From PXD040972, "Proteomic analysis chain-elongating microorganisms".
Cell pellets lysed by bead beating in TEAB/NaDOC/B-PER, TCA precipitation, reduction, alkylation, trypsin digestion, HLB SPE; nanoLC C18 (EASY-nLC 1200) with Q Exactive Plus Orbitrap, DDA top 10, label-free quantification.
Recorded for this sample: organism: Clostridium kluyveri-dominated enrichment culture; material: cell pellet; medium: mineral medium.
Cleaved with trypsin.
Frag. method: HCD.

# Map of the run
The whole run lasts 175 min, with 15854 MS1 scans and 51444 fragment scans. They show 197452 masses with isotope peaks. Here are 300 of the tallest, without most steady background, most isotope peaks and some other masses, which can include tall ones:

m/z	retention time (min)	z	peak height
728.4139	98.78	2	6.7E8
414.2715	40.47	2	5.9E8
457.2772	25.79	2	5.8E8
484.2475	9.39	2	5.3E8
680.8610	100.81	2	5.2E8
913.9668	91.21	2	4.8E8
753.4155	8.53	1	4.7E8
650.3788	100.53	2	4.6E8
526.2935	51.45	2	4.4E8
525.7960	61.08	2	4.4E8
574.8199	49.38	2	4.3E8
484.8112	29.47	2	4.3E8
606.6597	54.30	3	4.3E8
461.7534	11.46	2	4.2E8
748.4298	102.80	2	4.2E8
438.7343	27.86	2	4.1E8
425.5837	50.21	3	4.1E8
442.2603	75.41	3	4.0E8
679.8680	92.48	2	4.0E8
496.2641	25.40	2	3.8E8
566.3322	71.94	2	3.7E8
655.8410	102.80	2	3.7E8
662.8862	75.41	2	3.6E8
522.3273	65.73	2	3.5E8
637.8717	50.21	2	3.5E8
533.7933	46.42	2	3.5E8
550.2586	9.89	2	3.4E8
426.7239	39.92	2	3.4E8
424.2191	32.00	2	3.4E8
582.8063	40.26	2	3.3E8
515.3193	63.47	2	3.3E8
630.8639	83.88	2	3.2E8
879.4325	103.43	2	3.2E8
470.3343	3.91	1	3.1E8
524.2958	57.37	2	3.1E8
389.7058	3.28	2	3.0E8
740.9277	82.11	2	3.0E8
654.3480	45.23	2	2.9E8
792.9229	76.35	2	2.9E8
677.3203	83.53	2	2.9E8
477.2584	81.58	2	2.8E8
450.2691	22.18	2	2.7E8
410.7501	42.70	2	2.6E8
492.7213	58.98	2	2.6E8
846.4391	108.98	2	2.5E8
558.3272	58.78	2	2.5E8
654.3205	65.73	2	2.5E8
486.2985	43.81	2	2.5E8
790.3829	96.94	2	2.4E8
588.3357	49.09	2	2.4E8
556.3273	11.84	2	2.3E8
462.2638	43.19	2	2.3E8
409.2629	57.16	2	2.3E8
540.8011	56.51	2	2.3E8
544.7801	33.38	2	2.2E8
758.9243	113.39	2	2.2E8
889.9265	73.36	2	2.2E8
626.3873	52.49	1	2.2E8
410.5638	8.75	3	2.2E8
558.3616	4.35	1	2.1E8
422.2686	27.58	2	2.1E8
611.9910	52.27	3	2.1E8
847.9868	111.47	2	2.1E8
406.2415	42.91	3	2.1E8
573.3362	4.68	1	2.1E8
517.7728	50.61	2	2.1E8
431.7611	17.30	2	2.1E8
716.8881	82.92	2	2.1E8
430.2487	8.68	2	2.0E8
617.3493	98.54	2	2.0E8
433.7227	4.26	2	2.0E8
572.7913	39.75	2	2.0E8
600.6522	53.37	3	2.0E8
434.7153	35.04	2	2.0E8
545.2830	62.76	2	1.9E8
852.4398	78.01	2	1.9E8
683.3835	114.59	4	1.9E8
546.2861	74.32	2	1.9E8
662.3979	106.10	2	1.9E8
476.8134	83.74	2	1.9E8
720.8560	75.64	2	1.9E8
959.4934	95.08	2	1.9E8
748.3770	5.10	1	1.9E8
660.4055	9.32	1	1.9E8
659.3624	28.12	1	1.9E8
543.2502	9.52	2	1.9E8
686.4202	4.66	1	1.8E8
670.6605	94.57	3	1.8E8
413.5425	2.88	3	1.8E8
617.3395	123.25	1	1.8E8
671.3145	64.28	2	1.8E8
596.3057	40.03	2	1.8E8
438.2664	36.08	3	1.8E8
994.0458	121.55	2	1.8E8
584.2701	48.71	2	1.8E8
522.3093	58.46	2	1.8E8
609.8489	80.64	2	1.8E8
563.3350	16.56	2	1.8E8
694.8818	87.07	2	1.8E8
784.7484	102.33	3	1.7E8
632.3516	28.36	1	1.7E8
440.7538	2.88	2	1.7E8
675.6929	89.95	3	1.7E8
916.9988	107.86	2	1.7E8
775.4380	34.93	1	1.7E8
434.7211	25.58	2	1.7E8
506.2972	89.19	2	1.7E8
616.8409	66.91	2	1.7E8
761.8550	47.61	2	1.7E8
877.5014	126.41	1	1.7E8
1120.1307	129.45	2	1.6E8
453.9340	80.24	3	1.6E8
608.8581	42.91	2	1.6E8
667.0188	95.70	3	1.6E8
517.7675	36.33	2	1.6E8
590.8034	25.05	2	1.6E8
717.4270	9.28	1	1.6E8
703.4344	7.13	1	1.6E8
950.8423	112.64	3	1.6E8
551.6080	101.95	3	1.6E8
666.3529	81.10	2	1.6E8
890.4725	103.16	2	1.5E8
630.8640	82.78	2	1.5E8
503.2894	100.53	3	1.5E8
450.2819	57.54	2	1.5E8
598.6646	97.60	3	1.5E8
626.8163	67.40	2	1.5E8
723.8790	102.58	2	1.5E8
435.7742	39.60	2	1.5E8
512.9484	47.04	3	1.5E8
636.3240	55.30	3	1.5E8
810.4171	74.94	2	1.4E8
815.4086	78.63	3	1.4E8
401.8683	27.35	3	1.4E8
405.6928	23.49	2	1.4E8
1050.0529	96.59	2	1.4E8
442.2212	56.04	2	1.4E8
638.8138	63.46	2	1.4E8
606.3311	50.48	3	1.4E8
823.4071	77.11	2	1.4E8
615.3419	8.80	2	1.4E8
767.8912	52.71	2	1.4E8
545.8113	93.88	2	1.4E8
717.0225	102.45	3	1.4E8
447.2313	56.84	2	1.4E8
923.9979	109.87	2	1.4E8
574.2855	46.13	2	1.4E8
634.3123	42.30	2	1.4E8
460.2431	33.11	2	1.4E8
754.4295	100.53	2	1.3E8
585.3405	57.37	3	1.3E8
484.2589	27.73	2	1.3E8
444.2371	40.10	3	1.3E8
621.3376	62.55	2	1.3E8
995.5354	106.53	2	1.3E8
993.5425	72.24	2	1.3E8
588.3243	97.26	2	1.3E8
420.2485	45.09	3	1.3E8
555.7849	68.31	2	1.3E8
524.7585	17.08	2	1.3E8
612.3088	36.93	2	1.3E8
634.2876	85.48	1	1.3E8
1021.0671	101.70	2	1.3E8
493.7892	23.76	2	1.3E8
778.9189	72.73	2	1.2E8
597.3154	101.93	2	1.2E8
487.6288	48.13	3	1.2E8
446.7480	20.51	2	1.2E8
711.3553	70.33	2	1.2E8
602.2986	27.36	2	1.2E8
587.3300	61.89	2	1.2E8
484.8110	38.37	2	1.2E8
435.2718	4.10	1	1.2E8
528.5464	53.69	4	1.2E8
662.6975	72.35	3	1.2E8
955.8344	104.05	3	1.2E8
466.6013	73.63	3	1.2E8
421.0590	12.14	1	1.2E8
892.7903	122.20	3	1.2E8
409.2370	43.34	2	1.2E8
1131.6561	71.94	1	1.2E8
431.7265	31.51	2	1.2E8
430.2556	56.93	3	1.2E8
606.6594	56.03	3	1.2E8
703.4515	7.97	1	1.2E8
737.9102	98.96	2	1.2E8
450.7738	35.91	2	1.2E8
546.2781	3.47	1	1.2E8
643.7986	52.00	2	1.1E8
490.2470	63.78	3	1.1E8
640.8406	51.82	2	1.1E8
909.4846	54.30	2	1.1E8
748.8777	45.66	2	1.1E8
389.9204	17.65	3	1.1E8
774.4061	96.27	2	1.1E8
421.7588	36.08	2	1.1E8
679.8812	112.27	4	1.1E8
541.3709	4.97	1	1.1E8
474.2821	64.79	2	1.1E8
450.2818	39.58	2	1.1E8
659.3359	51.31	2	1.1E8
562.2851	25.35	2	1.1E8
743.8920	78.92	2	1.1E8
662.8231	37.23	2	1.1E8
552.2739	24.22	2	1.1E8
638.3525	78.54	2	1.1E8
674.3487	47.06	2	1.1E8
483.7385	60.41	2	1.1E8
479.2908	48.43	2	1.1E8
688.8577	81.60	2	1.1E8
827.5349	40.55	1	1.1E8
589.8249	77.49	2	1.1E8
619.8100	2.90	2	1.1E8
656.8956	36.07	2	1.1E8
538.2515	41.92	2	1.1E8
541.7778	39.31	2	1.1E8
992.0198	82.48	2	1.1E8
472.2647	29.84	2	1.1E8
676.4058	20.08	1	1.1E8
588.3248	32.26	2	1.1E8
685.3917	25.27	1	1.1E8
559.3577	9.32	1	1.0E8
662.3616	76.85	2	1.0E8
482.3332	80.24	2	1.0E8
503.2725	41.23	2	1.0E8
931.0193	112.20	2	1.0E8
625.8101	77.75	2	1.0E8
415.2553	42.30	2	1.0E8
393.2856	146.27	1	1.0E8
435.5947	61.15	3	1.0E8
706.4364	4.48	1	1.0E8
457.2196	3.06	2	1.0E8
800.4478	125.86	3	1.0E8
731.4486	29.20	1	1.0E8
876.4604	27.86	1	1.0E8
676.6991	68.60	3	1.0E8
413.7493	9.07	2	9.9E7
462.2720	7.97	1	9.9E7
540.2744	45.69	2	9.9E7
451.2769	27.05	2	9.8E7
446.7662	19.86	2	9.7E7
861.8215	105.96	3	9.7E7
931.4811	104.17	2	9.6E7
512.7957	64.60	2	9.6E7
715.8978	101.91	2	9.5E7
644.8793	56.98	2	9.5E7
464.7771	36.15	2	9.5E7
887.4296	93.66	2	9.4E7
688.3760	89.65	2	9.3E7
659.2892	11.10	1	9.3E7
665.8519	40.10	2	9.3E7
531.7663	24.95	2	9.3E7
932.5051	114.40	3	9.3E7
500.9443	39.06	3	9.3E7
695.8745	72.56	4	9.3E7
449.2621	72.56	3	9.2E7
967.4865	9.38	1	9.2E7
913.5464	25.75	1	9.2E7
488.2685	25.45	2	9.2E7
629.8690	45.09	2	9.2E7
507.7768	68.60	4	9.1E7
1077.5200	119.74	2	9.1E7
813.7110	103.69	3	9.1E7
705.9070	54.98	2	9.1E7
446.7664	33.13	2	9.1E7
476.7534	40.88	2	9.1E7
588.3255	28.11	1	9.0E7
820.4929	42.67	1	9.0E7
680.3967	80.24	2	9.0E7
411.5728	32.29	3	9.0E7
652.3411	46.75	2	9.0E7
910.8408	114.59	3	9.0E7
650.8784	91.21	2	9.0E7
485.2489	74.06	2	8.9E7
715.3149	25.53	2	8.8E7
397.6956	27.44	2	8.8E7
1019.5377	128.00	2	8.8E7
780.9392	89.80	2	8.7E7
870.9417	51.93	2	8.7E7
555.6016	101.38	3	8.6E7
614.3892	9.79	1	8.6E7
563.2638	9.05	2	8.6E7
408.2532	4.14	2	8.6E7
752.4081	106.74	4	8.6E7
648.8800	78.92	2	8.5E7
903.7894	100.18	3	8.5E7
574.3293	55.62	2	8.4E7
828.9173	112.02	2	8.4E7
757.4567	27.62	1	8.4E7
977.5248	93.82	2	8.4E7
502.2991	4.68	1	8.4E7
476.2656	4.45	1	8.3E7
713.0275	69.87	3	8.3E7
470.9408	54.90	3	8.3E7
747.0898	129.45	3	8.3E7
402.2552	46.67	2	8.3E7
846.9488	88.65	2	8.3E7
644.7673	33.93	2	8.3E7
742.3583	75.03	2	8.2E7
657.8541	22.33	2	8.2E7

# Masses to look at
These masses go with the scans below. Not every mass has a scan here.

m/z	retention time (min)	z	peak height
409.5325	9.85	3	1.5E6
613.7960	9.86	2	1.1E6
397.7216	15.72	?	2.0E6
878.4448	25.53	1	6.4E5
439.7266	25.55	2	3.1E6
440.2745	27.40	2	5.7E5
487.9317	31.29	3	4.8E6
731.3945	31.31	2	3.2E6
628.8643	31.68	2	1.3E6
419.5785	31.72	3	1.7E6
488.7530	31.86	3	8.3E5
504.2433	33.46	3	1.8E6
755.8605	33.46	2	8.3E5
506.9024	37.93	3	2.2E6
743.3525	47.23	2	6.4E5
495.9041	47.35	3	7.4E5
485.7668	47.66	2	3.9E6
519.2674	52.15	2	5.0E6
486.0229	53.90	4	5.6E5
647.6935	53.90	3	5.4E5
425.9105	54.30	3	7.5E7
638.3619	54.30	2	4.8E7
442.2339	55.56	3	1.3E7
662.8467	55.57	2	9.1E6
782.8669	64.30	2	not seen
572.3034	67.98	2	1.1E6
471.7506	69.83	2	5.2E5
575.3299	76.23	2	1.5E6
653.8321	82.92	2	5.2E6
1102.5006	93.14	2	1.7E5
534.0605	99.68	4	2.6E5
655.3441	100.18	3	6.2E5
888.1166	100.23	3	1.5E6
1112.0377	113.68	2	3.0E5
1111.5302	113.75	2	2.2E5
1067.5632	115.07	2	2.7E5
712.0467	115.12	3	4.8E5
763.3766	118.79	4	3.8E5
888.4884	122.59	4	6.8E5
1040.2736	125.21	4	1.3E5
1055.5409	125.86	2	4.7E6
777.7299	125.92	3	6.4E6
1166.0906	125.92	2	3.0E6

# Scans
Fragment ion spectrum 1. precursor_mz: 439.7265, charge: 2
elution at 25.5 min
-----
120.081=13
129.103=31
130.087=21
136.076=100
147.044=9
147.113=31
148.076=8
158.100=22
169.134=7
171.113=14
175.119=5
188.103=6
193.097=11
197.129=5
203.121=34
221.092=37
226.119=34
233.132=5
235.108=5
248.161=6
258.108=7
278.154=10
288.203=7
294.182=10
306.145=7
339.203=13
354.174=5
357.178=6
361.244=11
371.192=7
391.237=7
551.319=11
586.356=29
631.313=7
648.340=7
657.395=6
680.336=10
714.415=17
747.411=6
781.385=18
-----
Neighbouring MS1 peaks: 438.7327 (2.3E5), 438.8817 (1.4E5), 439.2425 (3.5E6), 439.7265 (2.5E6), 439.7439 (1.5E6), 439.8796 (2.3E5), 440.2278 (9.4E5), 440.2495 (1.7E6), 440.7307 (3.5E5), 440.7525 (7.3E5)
Peak identities: y1 +K 147.113, y2 +M 278.154, y3 +I 391.237, y5 +QE 648.340, y6 +V 747.411, y1-H2O 129.103, y1-NH3 130.087, y5-NH3 631.313, a2 203.121, internal VQE 357.178, internal QEI 371.192
Match: MVQEIMK, 0.99

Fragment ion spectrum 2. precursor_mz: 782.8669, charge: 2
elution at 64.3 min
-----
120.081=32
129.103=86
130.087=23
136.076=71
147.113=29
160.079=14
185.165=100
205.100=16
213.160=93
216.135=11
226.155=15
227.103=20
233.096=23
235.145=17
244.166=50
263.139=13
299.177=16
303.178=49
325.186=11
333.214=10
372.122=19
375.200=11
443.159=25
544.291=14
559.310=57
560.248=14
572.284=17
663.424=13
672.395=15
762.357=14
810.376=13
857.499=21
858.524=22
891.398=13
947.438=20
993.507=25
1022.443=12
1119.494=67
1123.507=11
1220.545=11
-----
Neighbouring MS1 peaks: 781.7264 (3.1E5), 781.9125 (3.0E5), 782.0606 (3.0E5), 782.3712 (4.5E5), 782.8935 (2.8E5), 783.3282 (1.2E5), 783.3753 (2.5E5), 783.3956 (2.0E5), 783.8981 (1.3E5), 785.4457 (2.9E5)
Peak identities: y1 +K 147.113, y3 +NN 375.200, y6 +NC(+57.02)L 762.357, y7 +E 891.398, y8 +M 1022.443, y9 +P 1119.494, y9++ 560.248, y10 +T 1220.545, b2 +IV 213.160, y1-H2O 129.103, y1-NH3 130.087, a2 185.165
Match: IVMTPMENC(+57.02)LNNK selected as M+1, 0.99

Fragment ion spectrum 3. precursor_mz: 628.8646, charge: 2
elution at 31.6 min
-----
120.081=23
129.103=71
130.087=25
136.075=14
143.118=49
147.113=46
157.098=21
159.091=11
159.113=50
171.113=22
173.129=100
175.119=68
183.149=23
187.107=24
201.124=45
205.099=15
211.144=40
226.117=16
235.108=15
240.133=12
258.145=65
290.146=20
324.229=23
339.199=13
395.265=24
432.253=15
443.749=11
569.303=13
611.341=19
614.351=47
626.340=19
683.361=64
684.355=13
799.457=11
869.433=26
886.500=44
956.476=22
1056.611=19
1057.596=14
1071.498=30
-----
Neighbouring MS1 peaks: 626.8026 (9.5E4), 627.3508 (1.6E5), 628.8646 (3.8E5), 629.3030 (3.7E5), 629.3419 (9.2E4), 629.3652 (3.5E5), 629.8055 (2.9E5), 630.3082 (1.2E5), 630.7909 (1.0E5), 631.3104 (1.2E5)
Peak identities: y1 +K 147.113, y5 614.351, y8 +SGK 886.500, y8++ 443.749, y10 +GI 1056.611, b2 +SL 201.124, b3 +G 258.145, y1-H2O 129.103, y1-NH3 130.087, b3-H2O 240.133, a2 173.129
Match: SLGISGKPQIEK, 0.99

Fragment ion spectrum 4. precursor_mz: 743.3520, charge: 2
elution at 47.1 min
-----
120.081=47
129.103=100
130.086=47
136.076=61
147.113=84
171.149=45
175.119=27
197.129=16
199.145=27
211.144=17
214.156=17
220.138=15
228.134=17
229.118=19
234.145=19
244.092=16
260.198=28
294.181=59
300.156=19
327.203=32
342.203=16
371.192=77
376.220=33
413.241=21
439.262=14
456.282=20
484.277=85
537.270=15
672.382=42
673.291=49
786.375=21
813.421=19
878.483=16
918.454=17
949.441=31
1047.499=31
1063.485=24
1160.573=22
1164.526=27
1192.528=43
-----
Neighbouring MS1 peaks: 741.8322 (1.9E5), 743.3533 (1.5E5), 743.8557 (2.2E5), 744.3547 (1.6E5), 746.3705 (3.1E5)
Peak identities: y1 +K 147.113, y2 +F 294.181, y4 +NE 537.270, y6 +LY 813.421, b6 673.291, b7 +L 786.375, b8 +Y 949.441, b9 +N 1063.485, b10 +E 1192.528, y1-H2O 129.103, y1-NH3 130.086, a10 1164.526, Imm-F 120.081, Imm-Y 136.076
Match: TREGNDLYNEFK, 0.99

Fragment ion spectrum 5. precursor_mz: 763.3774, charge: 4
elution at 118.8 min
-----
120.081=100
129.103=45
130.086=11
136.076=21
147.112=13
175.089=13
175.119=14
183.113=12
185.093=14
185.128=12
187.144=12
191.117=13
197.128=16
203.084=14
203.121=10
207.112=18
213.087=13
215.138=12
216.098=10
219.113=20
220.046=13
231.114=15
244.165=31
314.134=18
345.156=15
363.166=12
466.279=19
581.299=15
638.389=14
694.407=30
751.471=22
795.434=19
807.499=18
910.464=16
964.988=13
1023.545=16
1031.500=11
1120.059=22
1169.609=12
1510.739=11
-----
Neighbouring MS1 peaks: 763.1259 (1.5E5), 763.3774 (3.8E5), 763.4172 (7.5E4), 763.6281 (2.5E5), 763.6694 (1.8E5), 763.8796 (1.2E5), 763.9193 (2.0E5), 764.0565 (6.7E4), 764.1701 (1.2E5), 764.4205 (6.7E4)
Peak identities: y1 +R 175.119, y3 +KY 466.279, y4 +D 581.299, y6 +TL 795.434, y7 +D 910.464, y8 +L 1023.545, y13 1510.739, y20++ 1120.059, b3 +FSQ 363.166, b3-H2O 345.156, a2 207.112, internal AM-CO 175.089, internal AL 185.128, internal TL-CO 187.144, internal FA-CO 191.117, internal TL-H2O 197.128, internal AM 203.084, internal MV-CO 203.121, internal TL 215.138, internal SQ 216.098, internal FA 219.113, internal MV 231.114, Imm-F 120.081, Imm-Y 136.076
Match: FSQFAMVSAEEALKDSGLDLDTLDKYR selected as M+1, 0.90

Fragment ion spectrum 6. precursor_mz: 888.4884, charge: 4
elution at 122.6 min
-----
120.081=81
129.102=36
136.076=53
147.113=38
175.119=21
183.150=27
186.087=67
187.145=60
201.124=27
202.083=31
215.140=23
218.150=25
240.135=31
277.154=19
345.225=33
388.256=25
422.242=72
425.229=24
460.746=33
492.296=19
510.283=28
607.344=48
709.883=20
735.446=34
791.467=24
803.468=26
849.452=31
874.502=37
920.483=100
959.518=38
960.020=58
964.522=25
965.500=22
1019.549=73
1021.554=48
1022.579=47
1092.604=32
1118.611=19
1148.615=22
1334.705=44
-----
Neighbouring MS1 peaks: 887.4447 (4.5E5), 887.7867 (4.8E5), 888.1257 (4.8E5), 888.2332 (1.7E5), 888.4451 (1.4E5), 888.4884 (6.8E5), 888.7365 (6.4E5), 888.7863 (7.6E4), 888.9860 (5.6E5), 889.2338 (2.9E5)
Peak identities: y1 +K 147.113, y4 +VTY 510.283, y5 +P 607.344, y6 +K 735.446, y8 +ND 964.522, y10 +AI 1148.615, y12 +AD 1334.705, y18++ 959.518, b2 +TI 215.140, y1-H2O 129.102, a2 187.145, internal PPGGI 422.242, Imm-Y 136.076, y18++ 13C 960.020
Match: TIPPGGIPSSVGAVVSNVGTVVNIADAINDKPVTYK selected as M+1, 0.85 / other, 0.15

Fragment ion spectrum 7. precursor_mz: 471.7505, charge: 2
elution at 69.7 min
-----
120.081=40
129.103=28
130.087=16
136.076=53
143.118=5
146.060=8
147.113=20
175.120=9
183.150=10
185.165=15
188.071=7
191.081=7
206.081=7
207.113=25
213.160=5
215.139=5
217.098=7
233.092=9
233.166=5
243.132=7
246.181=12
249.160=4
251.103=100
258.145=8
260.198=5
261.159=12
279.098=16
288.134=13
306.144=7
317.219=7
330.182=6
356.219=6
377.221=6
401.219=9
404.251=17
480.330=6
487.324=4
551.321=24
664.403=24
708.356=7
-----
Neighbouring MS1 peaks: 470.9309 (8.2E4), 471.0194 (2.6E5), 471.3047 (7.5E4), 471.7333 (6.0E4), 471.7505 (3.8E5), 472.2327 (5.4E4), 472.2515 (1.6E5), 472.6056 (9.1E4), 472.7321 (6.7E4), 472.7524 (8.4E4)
Peak identities: y1 +K 147.113, y2 +V 246.181, y3 +A 317.219, y4 +S 404.251, y5 +F 551.321, y6 +L 664.403, b2 +DY 279.098, y1-H2O 129.103, y1-NH3 130.087, a2 251.103, internal LF-CO 233.166, internal SAV 258.145, internal LF 261.159, internal FSA-H2O 288.134, internal FSA 306.144, Imm-F 120.081, Imm-Y 136.076
Match: DYLFSAVK, 0.98

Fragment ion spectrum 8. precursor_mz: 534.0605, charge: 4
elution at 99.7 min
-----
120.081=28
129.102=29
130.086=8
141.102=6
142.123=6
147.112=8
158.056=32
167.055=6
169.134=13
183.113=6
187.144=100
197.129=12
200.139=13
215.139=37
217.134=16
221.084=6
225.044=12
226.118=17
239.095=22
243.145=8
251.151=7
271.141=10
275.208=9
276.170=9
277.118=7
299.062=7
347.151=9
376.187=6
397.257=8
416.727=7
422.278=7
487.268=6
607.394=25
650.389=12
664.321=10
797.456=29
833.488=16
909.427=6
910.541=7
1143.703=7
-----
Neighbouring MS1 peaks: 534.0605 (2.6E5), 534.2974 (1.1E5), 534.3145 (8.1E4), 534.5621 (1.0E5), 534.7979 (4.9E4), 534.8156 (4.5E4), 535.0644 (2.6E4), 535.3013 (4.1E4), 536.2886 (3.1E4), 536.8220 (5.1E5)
Peak identities: y1 +K 147.112, y3 +HL 397.257, y5 +PL 607.394, y7 +PE 833.488, b2 +TI 215.139, y1-H2O 129.102, y1-NH3 130.086, b2-H2O 197.129, b9-H2O++ 487.268, a2 187.144, internal PQ 226.118, internal LH 251.151, internal PFGPQH 664.321, Imm-F 120.081
Match: TIIPFGPQHPVLPEPLHLK, 0.45 / TILPFGPQHPVLPEPLHLK, 0.45
I/L variants: identical fragment masses.

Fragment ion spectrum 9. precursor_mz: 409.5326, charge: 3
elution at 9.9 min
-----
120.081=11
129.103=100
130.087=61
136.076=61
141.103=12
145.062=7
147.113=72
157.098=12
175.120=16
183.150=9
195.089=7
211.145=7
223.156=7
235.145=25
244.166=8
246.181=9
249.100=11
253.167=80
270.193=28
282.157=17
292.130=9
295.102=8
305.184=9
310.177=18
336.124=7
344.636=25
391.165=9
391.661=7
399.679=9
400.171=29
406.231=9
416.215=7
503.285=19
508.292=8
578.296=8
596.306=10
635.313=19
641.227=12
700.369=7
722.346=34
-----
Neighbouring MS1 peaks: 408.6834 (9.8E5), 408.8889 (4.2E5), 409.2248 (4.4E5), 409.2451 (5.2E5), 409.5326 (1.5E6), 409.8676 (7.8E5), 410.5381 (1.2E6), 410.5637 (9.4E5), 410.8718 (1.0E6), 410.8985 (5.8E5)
Peak identities: y1 +K 147.113, y2 +V 246.181, y5 +YQY 700.369, b2 +GS 145.062, y1-H2O 129.103, y1-NH3 130.087, Imm-Y 136.076
Match: GSTSGHYQYVK, 0.90

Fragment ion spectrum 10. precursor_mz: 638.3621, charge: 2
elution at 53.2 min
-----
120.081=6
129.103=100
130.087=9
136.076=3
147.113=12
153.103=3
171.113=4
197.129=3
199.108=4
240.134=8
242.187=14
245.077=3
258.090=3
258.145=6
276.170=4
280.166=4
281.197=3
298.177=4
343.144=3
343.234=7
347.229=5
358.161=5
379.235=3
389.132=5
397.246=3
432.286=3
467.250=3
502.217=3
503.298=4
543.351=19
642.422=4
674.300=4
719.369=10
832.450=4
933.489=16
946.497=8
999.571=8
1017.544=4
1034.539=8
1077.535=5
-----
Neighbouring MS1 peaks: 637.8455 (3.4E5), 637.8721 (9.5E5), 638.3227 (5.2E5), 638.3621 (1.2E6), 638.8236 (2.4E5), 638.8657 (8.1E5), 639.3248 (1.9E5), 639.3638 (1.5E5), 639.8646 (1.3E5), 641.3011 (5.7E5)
Peak identities: y1 +K 147.113, y4 +TAI 432.286, y8 933.489, y8++ 467.250, y9 +T 1034.539, b2 +IK 242.187, b3 +T 343.234, y1-H2O 129.103, y1-NH3 130.087, internal PC(+57.02)M 389.132, internal PC(+57.02)ML 502.217, internal PC(+57.02)MLTA 674.300
Match: IKTPC(+57.02)MLTAIK, 0.90
Probably co-isolated: FKDEIVPVTVK/2 at m/z 637.87, with b2 276.170, y3 347.229, y5 543.351, y6 642.422, y9 999.571

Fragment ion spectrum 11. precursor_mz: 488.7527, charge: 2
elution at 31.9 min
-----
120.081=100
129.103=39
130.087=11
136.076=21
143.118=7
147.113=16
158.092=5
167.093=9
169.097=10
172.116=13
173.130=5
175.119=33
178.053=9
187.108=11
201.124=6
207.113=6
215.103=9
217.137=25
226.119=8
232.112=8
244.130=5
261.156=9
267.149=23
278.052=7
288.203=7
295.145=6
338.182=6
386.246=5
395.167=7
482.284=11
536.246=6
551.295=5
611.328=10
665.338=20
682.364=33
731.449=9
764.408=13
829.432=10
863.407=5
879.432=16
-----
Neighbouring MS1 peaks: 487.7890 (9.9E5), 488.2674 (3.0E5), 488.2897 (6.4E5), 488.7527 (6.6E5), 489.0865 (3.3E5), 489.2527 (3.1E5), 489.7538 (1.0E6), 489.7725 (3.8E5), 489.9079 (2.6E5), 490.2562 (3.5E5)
Peak identities: y1 +R 175.119, y4 +GIH 482.284, y5 +E 611.328, y6 +A 682.364, y7 +F 829.432, b2 +FF 295.145, y1-NH3 158.092, a2 267.149, Imm-F 120.081
Match: FFAEGIHR, 0.95

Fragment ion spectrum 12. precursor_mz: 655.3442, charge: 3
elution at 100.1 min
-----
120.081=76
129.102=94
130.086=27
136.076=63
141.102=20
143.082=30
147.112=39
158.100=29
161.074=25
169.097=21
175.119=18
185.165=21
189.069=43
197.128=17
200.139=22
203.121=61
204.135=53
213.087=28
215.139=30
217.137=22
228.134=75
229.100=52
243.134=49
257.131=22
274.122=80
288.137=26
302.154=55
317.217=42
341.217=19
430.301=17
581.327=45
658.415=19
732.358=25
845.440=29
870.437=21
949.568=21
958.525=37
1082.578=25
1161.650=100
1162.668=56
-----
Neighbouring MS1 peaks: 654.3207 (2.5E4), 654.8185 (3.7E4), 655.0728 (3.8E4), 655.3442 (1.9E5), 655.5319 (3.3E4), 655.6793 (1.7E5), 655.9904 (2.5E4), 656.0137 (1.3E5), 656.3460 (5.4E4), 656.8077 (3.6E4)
Peak identities: y1 +K 147.112, y2 +G 204.135, y3 +L 317.217, y4 +I 430.301, y6 +EV 658.415, y8 +YK 949.568, y10 +PD 1161.650, y10++ 581.327, b2 +AA 143.082, b3 +M 274.122, y1-H2O 129.102, y1-NH3 130.086, internal MVG 288.137, internal AMV 302.154, internal PDYKEV 732.358, Imm-Y 136.076
Match: AAMVGMLEPDYKEVILGK, 0.99

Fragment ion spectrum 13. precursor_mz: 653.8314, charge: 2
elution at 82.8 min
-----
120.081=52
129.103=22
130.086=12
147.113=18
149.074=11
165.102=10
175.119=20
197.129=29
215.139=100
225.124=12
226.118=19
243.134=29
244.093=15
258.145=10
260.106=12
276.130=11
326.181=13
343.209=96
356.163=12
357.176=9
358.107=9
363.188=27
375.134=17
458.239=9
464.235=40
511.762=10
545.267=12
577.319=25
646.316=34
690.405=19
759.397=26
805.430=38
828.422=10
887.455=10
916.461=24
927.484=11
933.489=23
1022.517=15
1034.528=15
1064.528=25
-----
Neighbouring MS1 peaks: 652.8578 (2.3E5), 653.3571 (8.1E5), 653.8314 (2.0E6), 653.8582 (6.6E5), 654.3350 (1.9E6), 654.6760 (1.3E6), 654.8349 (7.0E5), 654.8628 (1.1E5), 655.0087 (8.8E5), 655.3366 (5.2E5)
Peak identities: y1 +K 147.113, y3 +SE 363.188, y4 +T 464.235, y5 +L 577.319, y6 +L 690.405, y7 +D 805.430, y8 +Q 933.489, y9 +M 1064.528, b2 +EL 243.134, y1-H2O 129.103, y1-NH3 130.086, y2-H2O 258.145, y8-NH3 916.461, y8-H2O++ 458.239, b2-H2O 225.124, b3-H2O 356.163, a2 215.139, internal QD 244.093, internal MQ 260.106, internal QDL 357.176, internal MQD 375.134
Match: ELMQDLLTSEK, 0.99

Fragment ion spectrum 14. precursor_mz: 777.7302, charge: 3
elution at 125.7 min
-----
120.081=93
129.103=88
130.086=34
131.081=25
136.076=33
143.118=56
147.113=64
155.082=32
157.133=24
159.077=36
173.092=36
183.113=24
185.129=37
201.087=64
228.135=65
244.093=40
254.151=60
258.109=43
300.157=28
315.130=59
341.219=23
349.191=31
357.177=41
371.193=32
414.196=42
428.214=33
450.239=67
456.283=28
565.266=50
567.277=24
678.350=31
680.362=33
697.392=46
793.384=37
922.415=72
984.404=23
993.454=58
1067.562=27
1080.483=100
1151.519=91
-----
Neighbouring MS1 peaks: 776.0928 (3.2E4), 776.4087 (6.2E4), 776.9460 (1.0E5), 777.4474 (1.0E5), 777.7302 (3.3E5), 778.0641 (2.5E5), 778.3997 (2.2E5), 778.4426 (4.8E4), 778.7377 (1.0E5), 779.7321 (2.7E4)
Peak identities: y1 +K 147.113, y3 +AM 349.191, y4 +T 450.239, y5 +D 565.266, y6 +I 678.350, y7 +D 793.384, y8 +E 922.415, y9 +A 993.454, y10 +S 1080.483, y11 +A 1151.519, b2 +IN 228.135, b3 +E 357.177, b4 +A 428.214, b7 +VGI 697.392, b11 1067.562, y1-H2O 129.103, y1-NH3 130.086, b6-NH3 567.277, b7-NH3 680.362, internal AS-CO 131.081, internal TA-H2O 155.082, internal LA-CO 157.133, internal AS 159.077, internal TA 173.092, internal LA 185.129, internal EA 201.087, internal NE 244.093, internal AEG 258.109, internal EAV 300.157, internal NEA 315.130, internal AVGI 341.219, internal LAEG 371.193, internal NEAV 414.196
Match: INEAVGILAEGIASAEDIDTAMK, 0.99

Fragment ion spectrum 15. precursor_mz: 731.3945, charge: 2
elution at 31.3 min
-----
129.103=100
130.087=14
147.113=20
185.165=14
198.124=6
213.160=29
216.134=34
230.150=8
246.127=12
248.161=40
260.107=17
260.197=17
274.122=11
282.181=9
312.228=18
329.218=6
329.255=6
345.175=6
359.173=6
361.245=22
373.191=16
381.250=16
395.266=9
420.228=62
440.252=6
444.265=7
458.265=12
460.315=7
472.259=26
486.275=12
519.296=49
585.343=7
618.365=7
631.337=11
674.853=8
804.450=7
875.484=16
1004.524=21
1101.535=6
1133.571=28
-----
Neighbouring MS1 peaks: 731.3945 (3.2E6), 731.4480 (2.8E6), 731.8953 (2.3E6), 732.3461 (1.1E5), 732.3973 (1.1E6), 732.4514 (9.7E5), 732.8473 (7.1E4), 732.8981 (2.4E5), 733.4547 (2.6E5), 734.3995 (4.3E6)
Peak identities: y1 +K 147.113, y2 +T 248.161, y3 +I 361.245, y4 +V 460.315, y7 +ENT 804.450, y8 +A 875.484, y9 +E 1004.524, y10 +E 1133.571, y11++ +K 631.337, y12++ +S 674.853, b3 +ISK 329.218, b4 +E 458.265, b10 1101.535, y1-H2O 129.103, y1-NH3 130.087, y2-H2O 230.150, b4-H2O 440.252, internal SKE 345.175
Match: ISKEEAENTVITK, 0.99

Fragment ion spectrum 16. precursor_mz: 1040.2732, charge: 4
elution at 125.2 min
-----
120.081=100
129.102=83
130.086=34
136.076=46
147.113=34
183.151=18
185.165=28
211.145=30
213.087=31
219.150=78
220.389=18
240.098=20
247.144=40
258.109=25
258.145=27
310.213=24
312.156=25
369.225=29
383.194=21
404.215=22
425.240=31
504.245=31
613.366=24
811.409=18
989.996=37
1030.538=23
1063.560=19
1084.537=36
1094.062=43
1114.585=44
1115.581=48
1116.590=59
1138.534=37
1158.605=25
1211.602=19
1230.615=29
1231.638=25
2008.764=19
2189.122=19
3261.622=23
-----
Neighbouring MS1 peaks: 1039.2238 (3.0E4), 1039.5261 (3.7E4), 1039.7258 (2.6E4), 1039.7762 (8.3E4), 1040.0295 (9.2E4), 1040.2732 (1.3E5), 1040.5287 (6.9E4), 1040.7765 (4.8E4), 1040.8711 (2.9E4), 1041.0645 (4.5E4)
Peak identities: nothing assigned
Match: unknown

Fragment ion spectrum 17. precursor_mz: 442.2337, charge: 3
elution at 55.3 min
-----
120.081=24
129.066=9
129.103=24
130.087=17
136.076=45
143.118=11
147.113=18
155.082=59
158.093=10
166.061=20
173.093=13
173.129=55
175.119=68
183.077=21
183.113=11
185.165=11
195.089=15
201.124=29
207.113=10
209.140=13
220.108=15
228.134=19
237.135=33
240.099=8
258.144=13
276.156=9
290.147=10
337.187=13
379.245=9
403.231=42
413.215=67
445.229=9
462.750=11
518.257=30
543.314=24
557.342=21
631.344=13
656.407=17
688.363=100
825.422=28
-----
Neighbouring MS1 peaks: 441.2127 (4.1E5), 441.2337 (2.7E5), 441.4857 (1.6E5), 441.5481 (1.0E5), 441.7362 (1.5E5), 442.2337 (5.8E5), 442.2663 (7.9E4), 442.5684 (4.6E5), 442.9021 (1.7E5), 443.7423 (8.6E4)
Peak identities: y1 +R 175.119, y2 +D 290.147, y3 +L 403.231, y4 +D 518.257, y5 +I 631.344, y6 +G 688.363, y7 +H 825.422, y7++ 413.215, y8++ +V 462.750, y1-NH3 158.093, b2-H2O 183.077, a2 173.093, internal SL-CO 173.129, internal SL-H2O 183.113, internal HG 195.089, internal SL 201.124, internal VH-CO 209.140, internal VH 237.135
Match: EASLVHGIDLDR, 0.99

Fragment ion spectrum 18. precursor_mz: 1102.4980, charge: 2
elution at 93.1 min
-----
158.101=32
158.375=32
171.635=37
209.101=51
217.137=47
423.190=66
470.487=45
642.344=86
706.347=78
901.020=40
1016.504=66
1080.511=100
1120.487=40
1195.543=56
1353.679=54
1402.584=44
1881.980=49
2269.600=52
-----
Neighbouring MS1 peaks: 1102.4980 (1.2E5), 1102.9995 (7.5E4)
Peak identities: y3 +M(+15.99)EK 423.190, y6 +PSV 706.347, y9 +PNY 1080.511, y10 +D 1195.543, y6-CH4SO 642.344, y9-CH4SO 1016.504, a2 217.137
Match: MLSSDVSAAFDPNYPSVM(+15.99)EK, 0.60 / other, 0.40

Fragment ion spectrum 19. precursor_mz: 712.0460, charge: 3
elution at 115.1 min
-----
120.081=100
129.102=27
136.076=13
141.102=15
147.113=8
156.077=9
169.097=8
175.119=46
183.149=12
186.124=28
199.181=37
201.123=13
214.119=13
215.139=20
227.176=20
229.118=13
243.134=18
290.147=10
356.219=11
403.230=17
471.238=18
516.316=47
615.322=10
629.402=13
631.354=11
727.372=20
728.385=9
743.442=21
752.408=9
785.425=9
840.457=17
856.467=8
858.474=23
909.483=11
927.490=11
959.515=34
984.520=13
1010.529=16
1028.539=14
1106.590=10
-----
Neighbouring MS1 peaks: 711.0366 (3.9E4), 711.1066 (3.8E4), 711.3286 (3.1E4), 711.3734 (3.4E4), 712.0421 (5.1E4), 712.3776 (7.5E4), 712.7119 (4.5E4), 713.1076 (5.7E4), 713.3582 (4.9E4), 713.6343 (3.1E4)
Peak identities: y1 +R 175.119, y2 +D 290.147, y3 +I 403.230, y4 +L 516.316, y5 +I 629.402, y6 +N 743.442, y7 +D 858.474, y8 +T 959.515, y9 +F 1106.590, y17++ 1010.529, b2 +NV 214.119, b6 727.372, b7 +L 840.457, b8 +S 927.490, b9 +T 1028.539, b8-H2O 909.483, a2 186.124, internal IL-CO 199.181, internal LS 201.123, internal EL-CO 215.139, internal IL 227.176, internal ID 229.118, internal EL 243.134, Imm-F 120.081
Match: NVIRDELSTFTDNILIDR, 0.99

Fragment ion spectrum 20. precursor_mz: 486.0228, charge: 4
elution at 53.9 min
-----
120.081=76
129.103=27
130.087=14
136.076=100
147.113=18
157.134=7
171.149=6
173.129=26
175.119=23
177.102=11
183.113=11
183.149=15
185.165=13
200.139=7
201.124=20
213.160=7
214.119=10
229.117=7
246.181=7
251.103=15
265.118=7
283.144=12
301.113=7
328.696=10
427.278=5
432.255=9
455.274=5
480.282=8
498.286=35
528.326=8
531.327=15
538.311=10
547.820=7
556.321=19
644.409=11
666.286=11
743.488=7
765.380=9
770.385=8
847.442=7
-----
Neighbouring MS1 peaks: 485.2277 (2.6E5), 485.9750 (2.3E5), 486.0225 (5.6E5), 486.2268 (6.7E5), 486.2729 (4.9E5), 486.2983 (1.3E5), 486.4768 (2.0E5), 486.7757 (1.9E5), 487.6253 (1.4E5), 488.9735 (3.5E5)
Peak identities: y1 +R 175.119, y5++ 328.696, y8++ +PIE 498.286, y9++ +V 547.820, b5 455.274, b6 +T 556.321, b8 +YQ 847.442, b6-H2O 538.311, a5 427.278, a6 528.326, Imm-Y 136.076
Match: RIGGATYQVPIEVRPER, 0.90

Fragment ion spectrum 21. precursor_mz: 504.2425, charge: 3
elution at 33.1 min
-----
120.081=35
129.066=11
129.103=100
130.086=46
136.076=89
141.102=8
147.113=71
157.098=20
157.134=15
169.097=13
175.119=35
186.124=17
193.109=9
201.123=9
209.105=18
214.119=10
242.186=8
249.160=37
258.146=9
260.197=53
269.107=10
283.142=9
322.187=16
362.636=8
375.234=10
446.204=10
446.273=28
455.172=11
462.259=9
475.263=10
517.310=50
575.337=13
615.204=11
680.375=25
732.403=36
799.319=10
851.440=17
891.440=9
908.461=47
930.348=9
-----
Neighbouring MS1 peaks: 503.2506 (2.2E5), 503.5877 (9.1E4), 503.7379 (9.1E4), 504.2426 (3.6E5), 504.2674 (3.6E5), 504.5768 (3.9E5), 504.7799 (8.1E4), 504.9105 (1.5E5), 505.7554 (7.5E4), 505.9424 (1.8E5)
Peak identities: y1 +K 147.113, y2 +I 260.197, y4 +SD 462.259, y5 +I 575.337, b3 +IAH 322.187, b7 799.319, y1-H2O 129.103, y1-NH3 130.086, y2-H2O 242.186, a2 157.134, internal HMAD 455.172
Match: IAHMADC(+57.02)HISDIK, 0.99

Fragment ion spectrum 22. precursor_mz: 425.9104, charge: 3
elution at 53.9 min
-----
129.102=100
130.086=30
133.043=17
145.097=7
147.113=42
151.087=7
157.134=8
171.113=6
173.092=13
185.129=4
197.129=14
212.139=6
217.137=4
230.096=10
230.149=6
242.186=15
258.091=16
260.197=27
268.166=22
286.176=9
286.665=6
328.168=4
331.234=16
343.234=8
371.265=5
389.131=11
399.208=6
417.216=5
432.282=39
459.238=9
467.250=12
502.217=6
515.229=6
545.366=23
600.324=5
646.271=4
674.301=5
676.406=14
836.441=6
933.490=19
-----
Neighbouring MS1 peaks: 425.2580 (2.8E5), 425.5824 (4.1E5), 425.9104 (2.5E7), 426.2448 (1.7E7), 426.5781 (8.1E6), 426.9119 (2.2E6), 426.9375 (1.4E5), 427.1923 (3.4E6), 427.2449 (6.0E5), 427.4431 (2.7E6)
Same neutral mass as scan 10, at another charge. Recurring here: scan 10's b2, b3, y1, y4, y8 and y8++.
Peak identities: y1 +K 147.113, y2 +I 260.197, y3 +A 331.234, y4 +T 432.282, y5 +L 545.366, y6 +M 676.406, y7 +C(+57.02) 836.441, y8 +P 933.490, y8++ 467.250, b2 +IK 242.186, b3 +T 343.234, y1-H2O 129.102, y1-NH3 130.086, internal TA-CO 145.097, internal AI-CO 157.134, internal TA 173.092, internal AI 185.129, internal KT-H2O 212.139, internal PC(+57.02)-CO 230.096, internal KT 230.149, internal PC(+57.02) 258.091, internal LTA-H2O 268.166, internal LTA 286.176, internal PC(+57.02)M 389.131, internal MLTA 417.216, internal PC(+57.02)ML 502.217, internal PC(+57.02)MLTA 674.301, Imm-C(cam) 133.043
Match: IKTPC(+57.02)MLTAIK, 0.99

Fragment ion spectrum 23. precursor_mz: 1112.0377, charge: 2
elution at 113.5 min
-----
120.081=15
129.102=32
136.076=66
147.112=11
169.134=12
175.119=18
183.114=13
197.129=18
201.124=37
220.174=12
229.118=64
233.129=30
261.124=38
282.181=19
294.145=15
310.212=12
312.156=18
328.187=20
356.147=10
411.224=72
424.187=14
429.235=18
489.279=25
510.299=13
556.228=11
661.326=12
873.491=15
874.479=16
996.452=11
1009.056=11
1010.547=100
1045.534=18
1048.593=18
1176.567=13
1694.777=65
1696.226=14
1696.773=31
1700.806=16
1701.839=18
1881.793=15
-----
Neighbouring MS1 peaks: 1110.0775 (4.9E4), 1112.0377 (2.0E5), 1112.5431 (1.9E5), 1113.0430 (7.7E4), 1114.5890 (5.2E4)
Peak identities: y1 +R 175.119, y4 +INS 489.279, y6 +GD 661.326, y10 1045.534, y11 +M 1176.567, y15 1694.777, b2 +VE 229.118, b3 +V 328.187, b4 +T 429.235, b4-H2O 411.224, b5-H2O 510.299, a2 201.124, internal VP-CO 169.134, internal VP 197.129, internal PEE 356.147, Imm-Y 136.076
Match: VEVTVPEEYMGDVIGDINSR selected as M+1, 0.99

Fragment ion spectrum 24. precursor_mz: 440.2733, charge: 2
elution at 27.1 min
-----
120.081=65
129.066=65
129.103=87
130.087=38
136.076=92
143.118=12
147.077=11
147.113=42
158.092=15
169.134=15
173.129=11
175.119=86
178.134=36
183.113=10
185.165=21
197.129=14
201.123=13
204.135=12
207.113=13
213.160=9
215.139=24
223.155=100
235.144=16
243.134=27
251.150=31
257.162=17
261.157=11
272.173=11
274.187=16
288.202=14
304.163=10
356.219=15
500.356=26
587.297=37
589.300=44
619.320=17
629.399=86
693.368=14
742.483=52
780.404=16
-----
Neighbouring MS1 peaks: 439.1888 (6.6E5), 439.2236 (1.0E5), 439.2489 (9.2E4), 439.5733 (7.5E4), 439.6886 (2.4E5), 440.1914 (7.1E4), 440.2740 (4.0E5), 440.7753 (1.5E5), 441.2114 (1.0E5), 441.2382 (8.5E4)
Peak identities: y1 +R 175.119, y2 +V 274.187, y4 +II 500.356, y5 +E 629.399, y6 +I 742.483, b2 +HI 251.150, y1-NH3 158.092, y2-NH3 257.162, a2 223.155, internal IEI 356.219
Match: HIEIIVR, 0.99

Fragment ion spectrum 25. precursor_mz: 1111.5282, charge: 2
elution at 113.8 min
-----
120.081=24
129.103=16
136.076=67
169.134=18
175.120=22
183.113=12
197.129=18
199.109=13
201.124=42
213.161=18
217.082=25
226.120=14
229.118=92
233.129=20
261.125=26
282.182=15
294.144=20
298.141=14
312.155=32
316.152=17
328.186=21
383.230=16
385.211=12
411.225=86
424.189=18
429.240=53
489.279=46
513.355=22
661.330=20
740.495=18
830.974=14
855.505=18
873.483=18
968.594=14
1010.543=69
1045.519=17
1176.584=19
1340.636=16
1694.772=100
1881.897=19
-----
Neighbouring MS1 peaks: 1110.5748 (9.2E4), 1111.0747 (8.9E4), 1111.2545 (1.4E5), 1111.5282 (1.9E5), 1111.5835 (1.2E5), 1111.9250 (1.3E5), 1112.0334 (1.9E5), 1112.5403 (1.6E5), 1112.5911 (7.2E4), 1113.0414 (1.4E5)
Peak identities: y1 +R 175.120, y4 +INS 489.279, y6 +GD 661.330, y8 +VI 873.483, y10 +GD 1045.519, y11 +M 1176.584, y15 1694.772, b2 +VE 229.118, b3 +V 328.186, b4 +T 429.240, b4-H2O 411.225, a2 201.124, internal VP-CO 169.134, internal VP 197.129, internal VI 213.161, internal GDVI 385.211, Imm-Y 136.076
Match: VEVTVPEEYMGDVIGDINSR, 0.90

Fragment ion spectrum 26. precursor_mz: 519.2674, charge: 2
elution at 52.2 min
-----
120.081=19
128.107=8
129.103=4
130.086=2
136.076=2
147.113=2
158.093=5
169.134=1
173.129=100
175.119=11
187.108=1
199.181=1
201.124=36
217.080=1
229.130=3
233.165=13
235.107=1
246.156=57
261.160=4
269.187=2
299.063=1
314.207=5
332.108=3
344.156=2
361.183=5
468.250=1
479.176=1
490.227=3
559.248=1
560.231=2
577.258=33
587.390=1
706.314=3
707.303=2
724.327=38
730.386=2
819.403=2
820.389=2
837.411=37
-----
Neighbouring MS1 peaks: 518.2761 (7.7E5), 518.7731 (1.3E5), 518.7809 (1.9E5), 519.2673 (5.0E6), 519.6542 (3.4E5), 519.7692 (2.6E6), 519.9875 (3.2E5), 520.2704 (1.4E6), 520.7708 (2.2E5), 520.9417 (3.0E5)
Peak identities: y1 +R 175.119, y2 +A 246.156, y3 +D 361.183, y4 +E 490.227, y5 +S 577.258, y6 +F 724.327, y7 +L 837.411, b2 +SI 201.124, b3 +L 314.207, y1-NH3 158.093, y2-NH3 229.130, y3-NH3 344.156, y5-H2O 559.248, y5-NH3 560.231, y6-H2O 706.314, y6-NH3 707.303, y7-H2O 819.403, y7-NH3 820.389, a2 173.129, internal SE 217.080, internal LF-CO 233.165, internal FS 235.107, internal LF 261.160, internal SED 332.108, internal FSED 479.176, Imm-F 120.081
Match: SILFSEDAR, 0.99

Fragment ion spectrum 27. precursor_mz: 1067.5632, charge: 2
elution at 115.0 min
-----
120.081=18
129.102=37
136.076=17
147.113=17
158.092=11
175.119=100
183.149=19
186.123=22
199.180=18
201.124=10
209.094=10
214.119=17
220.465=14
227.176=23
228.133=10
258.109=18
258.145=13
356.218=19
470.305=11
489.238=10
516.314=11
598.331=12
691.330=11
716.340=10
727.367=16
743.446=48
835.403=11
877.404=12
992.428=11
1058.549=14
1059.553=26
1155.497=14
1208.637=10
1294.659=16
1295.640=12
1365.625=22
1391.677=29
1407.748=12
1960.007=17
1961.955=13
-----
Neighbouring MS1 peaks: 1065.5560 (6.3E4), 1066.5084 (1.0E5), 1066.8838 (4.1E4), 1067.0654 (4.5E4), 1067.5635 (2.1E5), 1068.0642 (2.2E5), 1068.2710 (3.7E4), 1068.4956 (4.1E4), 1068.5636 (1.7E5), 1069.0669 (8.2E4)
The same neutral mass as scan 19, at another charge and at about the same time. Recurring here: that scan's b2, b6, y1, y4 and y6.
Peak identities: y1 +R 175.119, y4 +LID 516.314, y6 +NI 743.446, y11 1294.659, y12 +L 1407.748, b2 +NV 214.119, b5 +IRD 598.331, b6 +E 727.367, b12 1391.677, b17 1960.007, y1-NH3 158.092, a2 186.123, p-H2O++ 1058.549, internal IL-CO 199.180, internal LS 201.124, internal IL 227.176, internal NI 228.133, Imm-F 120.081
Match: NVIRDELSTFTDNILIDR, 0.90

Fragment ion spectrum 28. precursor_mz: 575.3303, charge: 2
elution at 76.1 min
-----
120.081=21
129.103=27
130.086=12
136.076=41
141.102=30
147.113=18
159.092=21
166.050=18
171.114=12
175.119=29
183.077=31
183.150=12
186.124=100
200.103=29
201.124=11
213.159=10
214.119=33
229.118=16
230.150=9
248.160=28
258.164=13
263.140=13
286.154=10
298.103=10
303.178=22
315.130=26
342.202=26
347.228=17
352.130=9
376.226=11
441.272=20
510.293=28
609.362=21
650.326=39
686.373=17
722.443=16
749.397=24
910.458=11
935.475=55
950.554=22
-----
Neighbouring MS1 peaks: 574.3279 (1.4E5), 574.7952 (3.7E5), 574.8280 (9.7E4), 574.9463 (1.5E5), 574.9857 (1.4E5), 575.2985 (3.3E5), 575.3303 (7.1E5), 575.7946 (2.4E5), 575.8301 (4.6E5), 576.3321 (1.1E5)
Peak identities: y1 +K 147.113, y2 +T 248.160, y3 +V 347.228, y4 +Y 510.293, y5 +V 609.362, y6 +L 722.443, y8 +DL 950.554, b2 +AQ 200.103, b3 +D 315.130, y1-H2O 129.103, y1-NH3 130.086, y2-H2O 230.150, b2-NH3 183.077, b3-NH3 298.103, internal DLL 342.202, internal LVY 376.226, internal DLLV 441.272, Imm-Y 136.076
Match: AQDLLVYVTK, 0.99

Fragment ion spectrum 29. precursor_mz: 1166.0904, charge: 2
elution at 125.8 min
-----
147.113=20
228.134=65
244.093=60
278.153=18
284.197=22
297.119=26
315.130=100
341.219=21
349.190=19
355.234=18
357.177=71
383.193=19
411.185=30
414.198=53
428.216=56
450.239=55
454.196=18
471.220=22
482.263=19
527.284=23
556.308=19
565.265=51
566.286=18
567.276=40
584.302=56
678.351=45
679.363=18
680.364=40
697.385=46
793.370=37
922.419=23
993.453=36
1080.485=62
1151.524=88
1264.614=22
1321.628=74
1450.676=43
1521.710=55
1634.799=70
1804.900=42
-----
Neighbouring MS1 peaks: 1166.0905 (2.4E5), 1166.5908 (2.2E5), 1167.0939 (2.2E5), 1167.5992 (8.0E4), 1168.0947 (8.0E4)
Same neutral mass as scan 14, in a different charge state and at about the same time. The peaks in common include that scan's y4, y5, y6, y7, y8, y9, y10 and y11.
Peak identities: y1 +K 147.113, y2 +M 278.153, y3 +A 349.190, y4 +T 450.239, y5 +D 565.265, y6 +I 678.351, y7 +D 793.370, y8 +E 922.419, y9 +A 993.453, y10 +S 1080.485, y11 +A 1151.524, y12 +I 1264.614, y13 +G 1321.628, y14 +E 1450.676, y15 +A 1521.710, y16 +L 1634.799, y18 +GI 1804.900, b2 +IN 228.134, b3 +E 357.177, b4 +A 428.216, b5 +V 527.284, b6 +G 584.302, b7 +I 697.385, b4-NH3 411.185, b6-H2O 566.286, b6-NH3 567.276, b7-NH3 680.364, a6 556.308, internal NE 244.093, internal GIL 284.197, internal NEA-H2O 297.119, internal NEA 315.130, internal AVGI 341.219, internal GILA 355.234, internal NEAV 414.198
Match: INEAVGILAEGIASAEDIDTAMK, 0.99

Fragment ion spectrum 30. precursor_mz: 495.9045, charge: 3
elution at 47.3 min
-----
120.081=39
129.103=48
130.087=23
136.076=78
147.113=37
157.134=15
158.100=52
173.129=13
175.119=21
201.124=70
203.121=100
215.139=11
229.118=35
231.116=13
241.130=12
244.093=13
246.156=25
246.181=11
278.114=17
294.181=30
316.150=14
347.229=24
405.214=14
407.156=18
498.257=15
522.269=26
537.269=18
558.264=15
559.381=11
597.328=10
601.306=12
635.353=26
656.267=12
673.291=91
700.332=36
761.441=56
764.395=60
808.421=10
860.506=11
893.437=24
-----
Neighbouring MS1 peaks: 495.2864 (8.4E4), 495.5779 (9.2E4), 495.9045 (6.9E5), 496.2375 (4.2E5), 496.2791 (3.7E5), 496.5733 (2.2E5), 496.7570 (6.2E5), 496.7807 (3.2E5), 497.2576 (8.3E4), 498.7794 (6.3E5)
The same neutral mass as scan 4, at another charge and at about the same time. The peaks in common include scan 4's b6, y1, y2 and y4.
Peak identities: y1 +K 147.113, y2 +F 294.181, y4 +NE 537.269, y5 +Y 700.332, b5 558.264, b6 +D 673.291, y1-H2O 129.103, y1-NH3 130.087, y3-H2O 405.214, b2-NH3 241.130, b6-NH3 656.267, internal YNE 407.156, Imm-F 120.081, Imm-Y 136.076
Match: TREGNDLYNEFK, 0.99

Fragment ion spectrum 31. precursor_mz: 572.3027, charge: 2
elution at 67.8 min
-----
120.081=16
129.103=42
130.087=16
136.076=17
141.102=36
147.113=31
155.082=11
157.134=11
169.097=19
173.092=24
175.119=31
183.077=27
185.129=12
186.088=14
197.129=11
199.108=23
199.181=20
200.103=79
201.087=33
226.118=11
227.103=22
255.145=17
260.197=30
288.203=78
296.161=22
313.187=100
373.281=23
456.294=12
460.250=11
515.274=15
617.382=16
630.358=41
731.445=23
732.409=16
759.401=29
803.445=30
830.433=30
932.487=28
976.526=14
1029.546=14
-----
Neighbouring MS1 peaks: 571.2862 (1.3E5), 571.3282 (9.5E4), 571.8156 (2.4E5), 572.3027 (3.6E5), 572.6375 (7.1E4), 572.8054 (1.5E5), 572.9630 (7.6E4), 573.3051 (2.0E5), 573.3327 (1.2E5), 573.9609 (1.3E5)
Peak identities: y1 +R 175.119, y2 +L 288.203, y4 +GD 460.250, y6 +GL 630.358, y7 +E 759.401, y8 +A 830.433, b2 +EA 201.087, b2-H2O 183.077, b3-H2O 296.161, a2 173.092
Match: EALAEGLGDLR, 0.99

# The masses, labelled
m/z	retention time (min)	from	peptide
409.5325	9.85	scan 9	GSTSGHYQYVK
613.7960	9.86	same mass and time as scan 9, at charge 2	GSTSGHYQYVK
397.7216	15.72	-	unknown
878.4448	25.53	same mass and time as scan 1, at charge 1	MVQEIMK
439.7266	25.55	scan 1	MVQEIMK
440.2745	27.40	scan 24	HIEIIVR
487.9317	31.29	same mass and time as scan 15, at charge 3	ISKEEAENTVITK
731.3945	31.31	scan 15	ISKEEAENTVITK
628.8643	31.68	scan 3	SLGISGKPQIEK
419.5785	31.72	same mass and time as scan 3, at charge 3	SLGISGKPQIEK
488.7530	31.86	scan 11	FFAEGIHR
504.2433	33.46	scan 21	IAHMADC(+57.02)HISDIK
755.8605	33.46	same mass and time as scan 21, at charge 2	IAHMADC(+57.02)HISDIK
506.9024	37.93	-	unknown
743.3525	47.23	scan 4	TREGNDLYNEFK
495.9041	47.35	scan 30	TREGNDLYNEFK
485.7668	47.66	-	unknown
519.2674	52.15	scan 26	SILFSEDAR
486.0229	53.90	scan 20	RIGGATYQVPIEVRPER
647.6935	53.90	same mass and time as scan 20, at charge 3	RIGGATYQVPIEVRPER
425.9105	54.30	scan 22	IKTPC(+57.02)MLTAIK
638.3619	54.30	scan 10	IKTPC(+57.02)MLTAIK
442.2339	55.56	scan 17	EASLVHGIDLDR
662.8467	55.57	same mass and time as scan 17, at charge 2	EASLVHGIDLDR
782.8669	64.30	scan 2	IVMTPMENC(+57.02)LNNK selected as M+1
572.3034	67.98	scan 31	EALAEGLGDLR
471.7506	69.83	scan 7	DYLFSAVK
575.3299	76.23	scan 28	AQDLLVYVTK
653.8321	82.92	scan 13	ELMQDLLTSEK
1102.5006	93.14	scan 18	MLSSDVSAAFDPNYPSVM(+15.99)EK (uncertain)
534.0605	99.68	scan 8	TIIPFGPQHPVLPEPLHLK (I or L uncertain)
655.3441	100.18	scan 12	AAMVGMLEPDYKEVILGK
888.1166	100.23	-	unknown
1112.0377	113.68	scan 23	VEVTVPEEYMGDVIGDINSR selected as M+1
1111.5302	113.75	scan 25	VEVTVPEEYMGDVIGDINSR
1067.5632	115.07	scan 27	NVIRDELSTFTDNILIDR
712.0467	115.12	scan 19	NVIRDELSTFTDNILIDR
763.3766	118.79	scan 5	FSQFAMVSAEEALKDSGLDLDTLDKYR selected as M+1
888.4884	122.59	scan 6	TIPPGGIPSSVGAVVSNVGTVVNIADAINDKPVTYK selected as M+1
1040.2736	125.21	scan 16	unknown
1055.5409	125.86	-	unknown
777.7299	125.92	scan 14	INEAVGILAEGIASAEDIDTAMK
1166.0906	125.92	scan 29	INEAVGILAEGIASAEDIDTAMK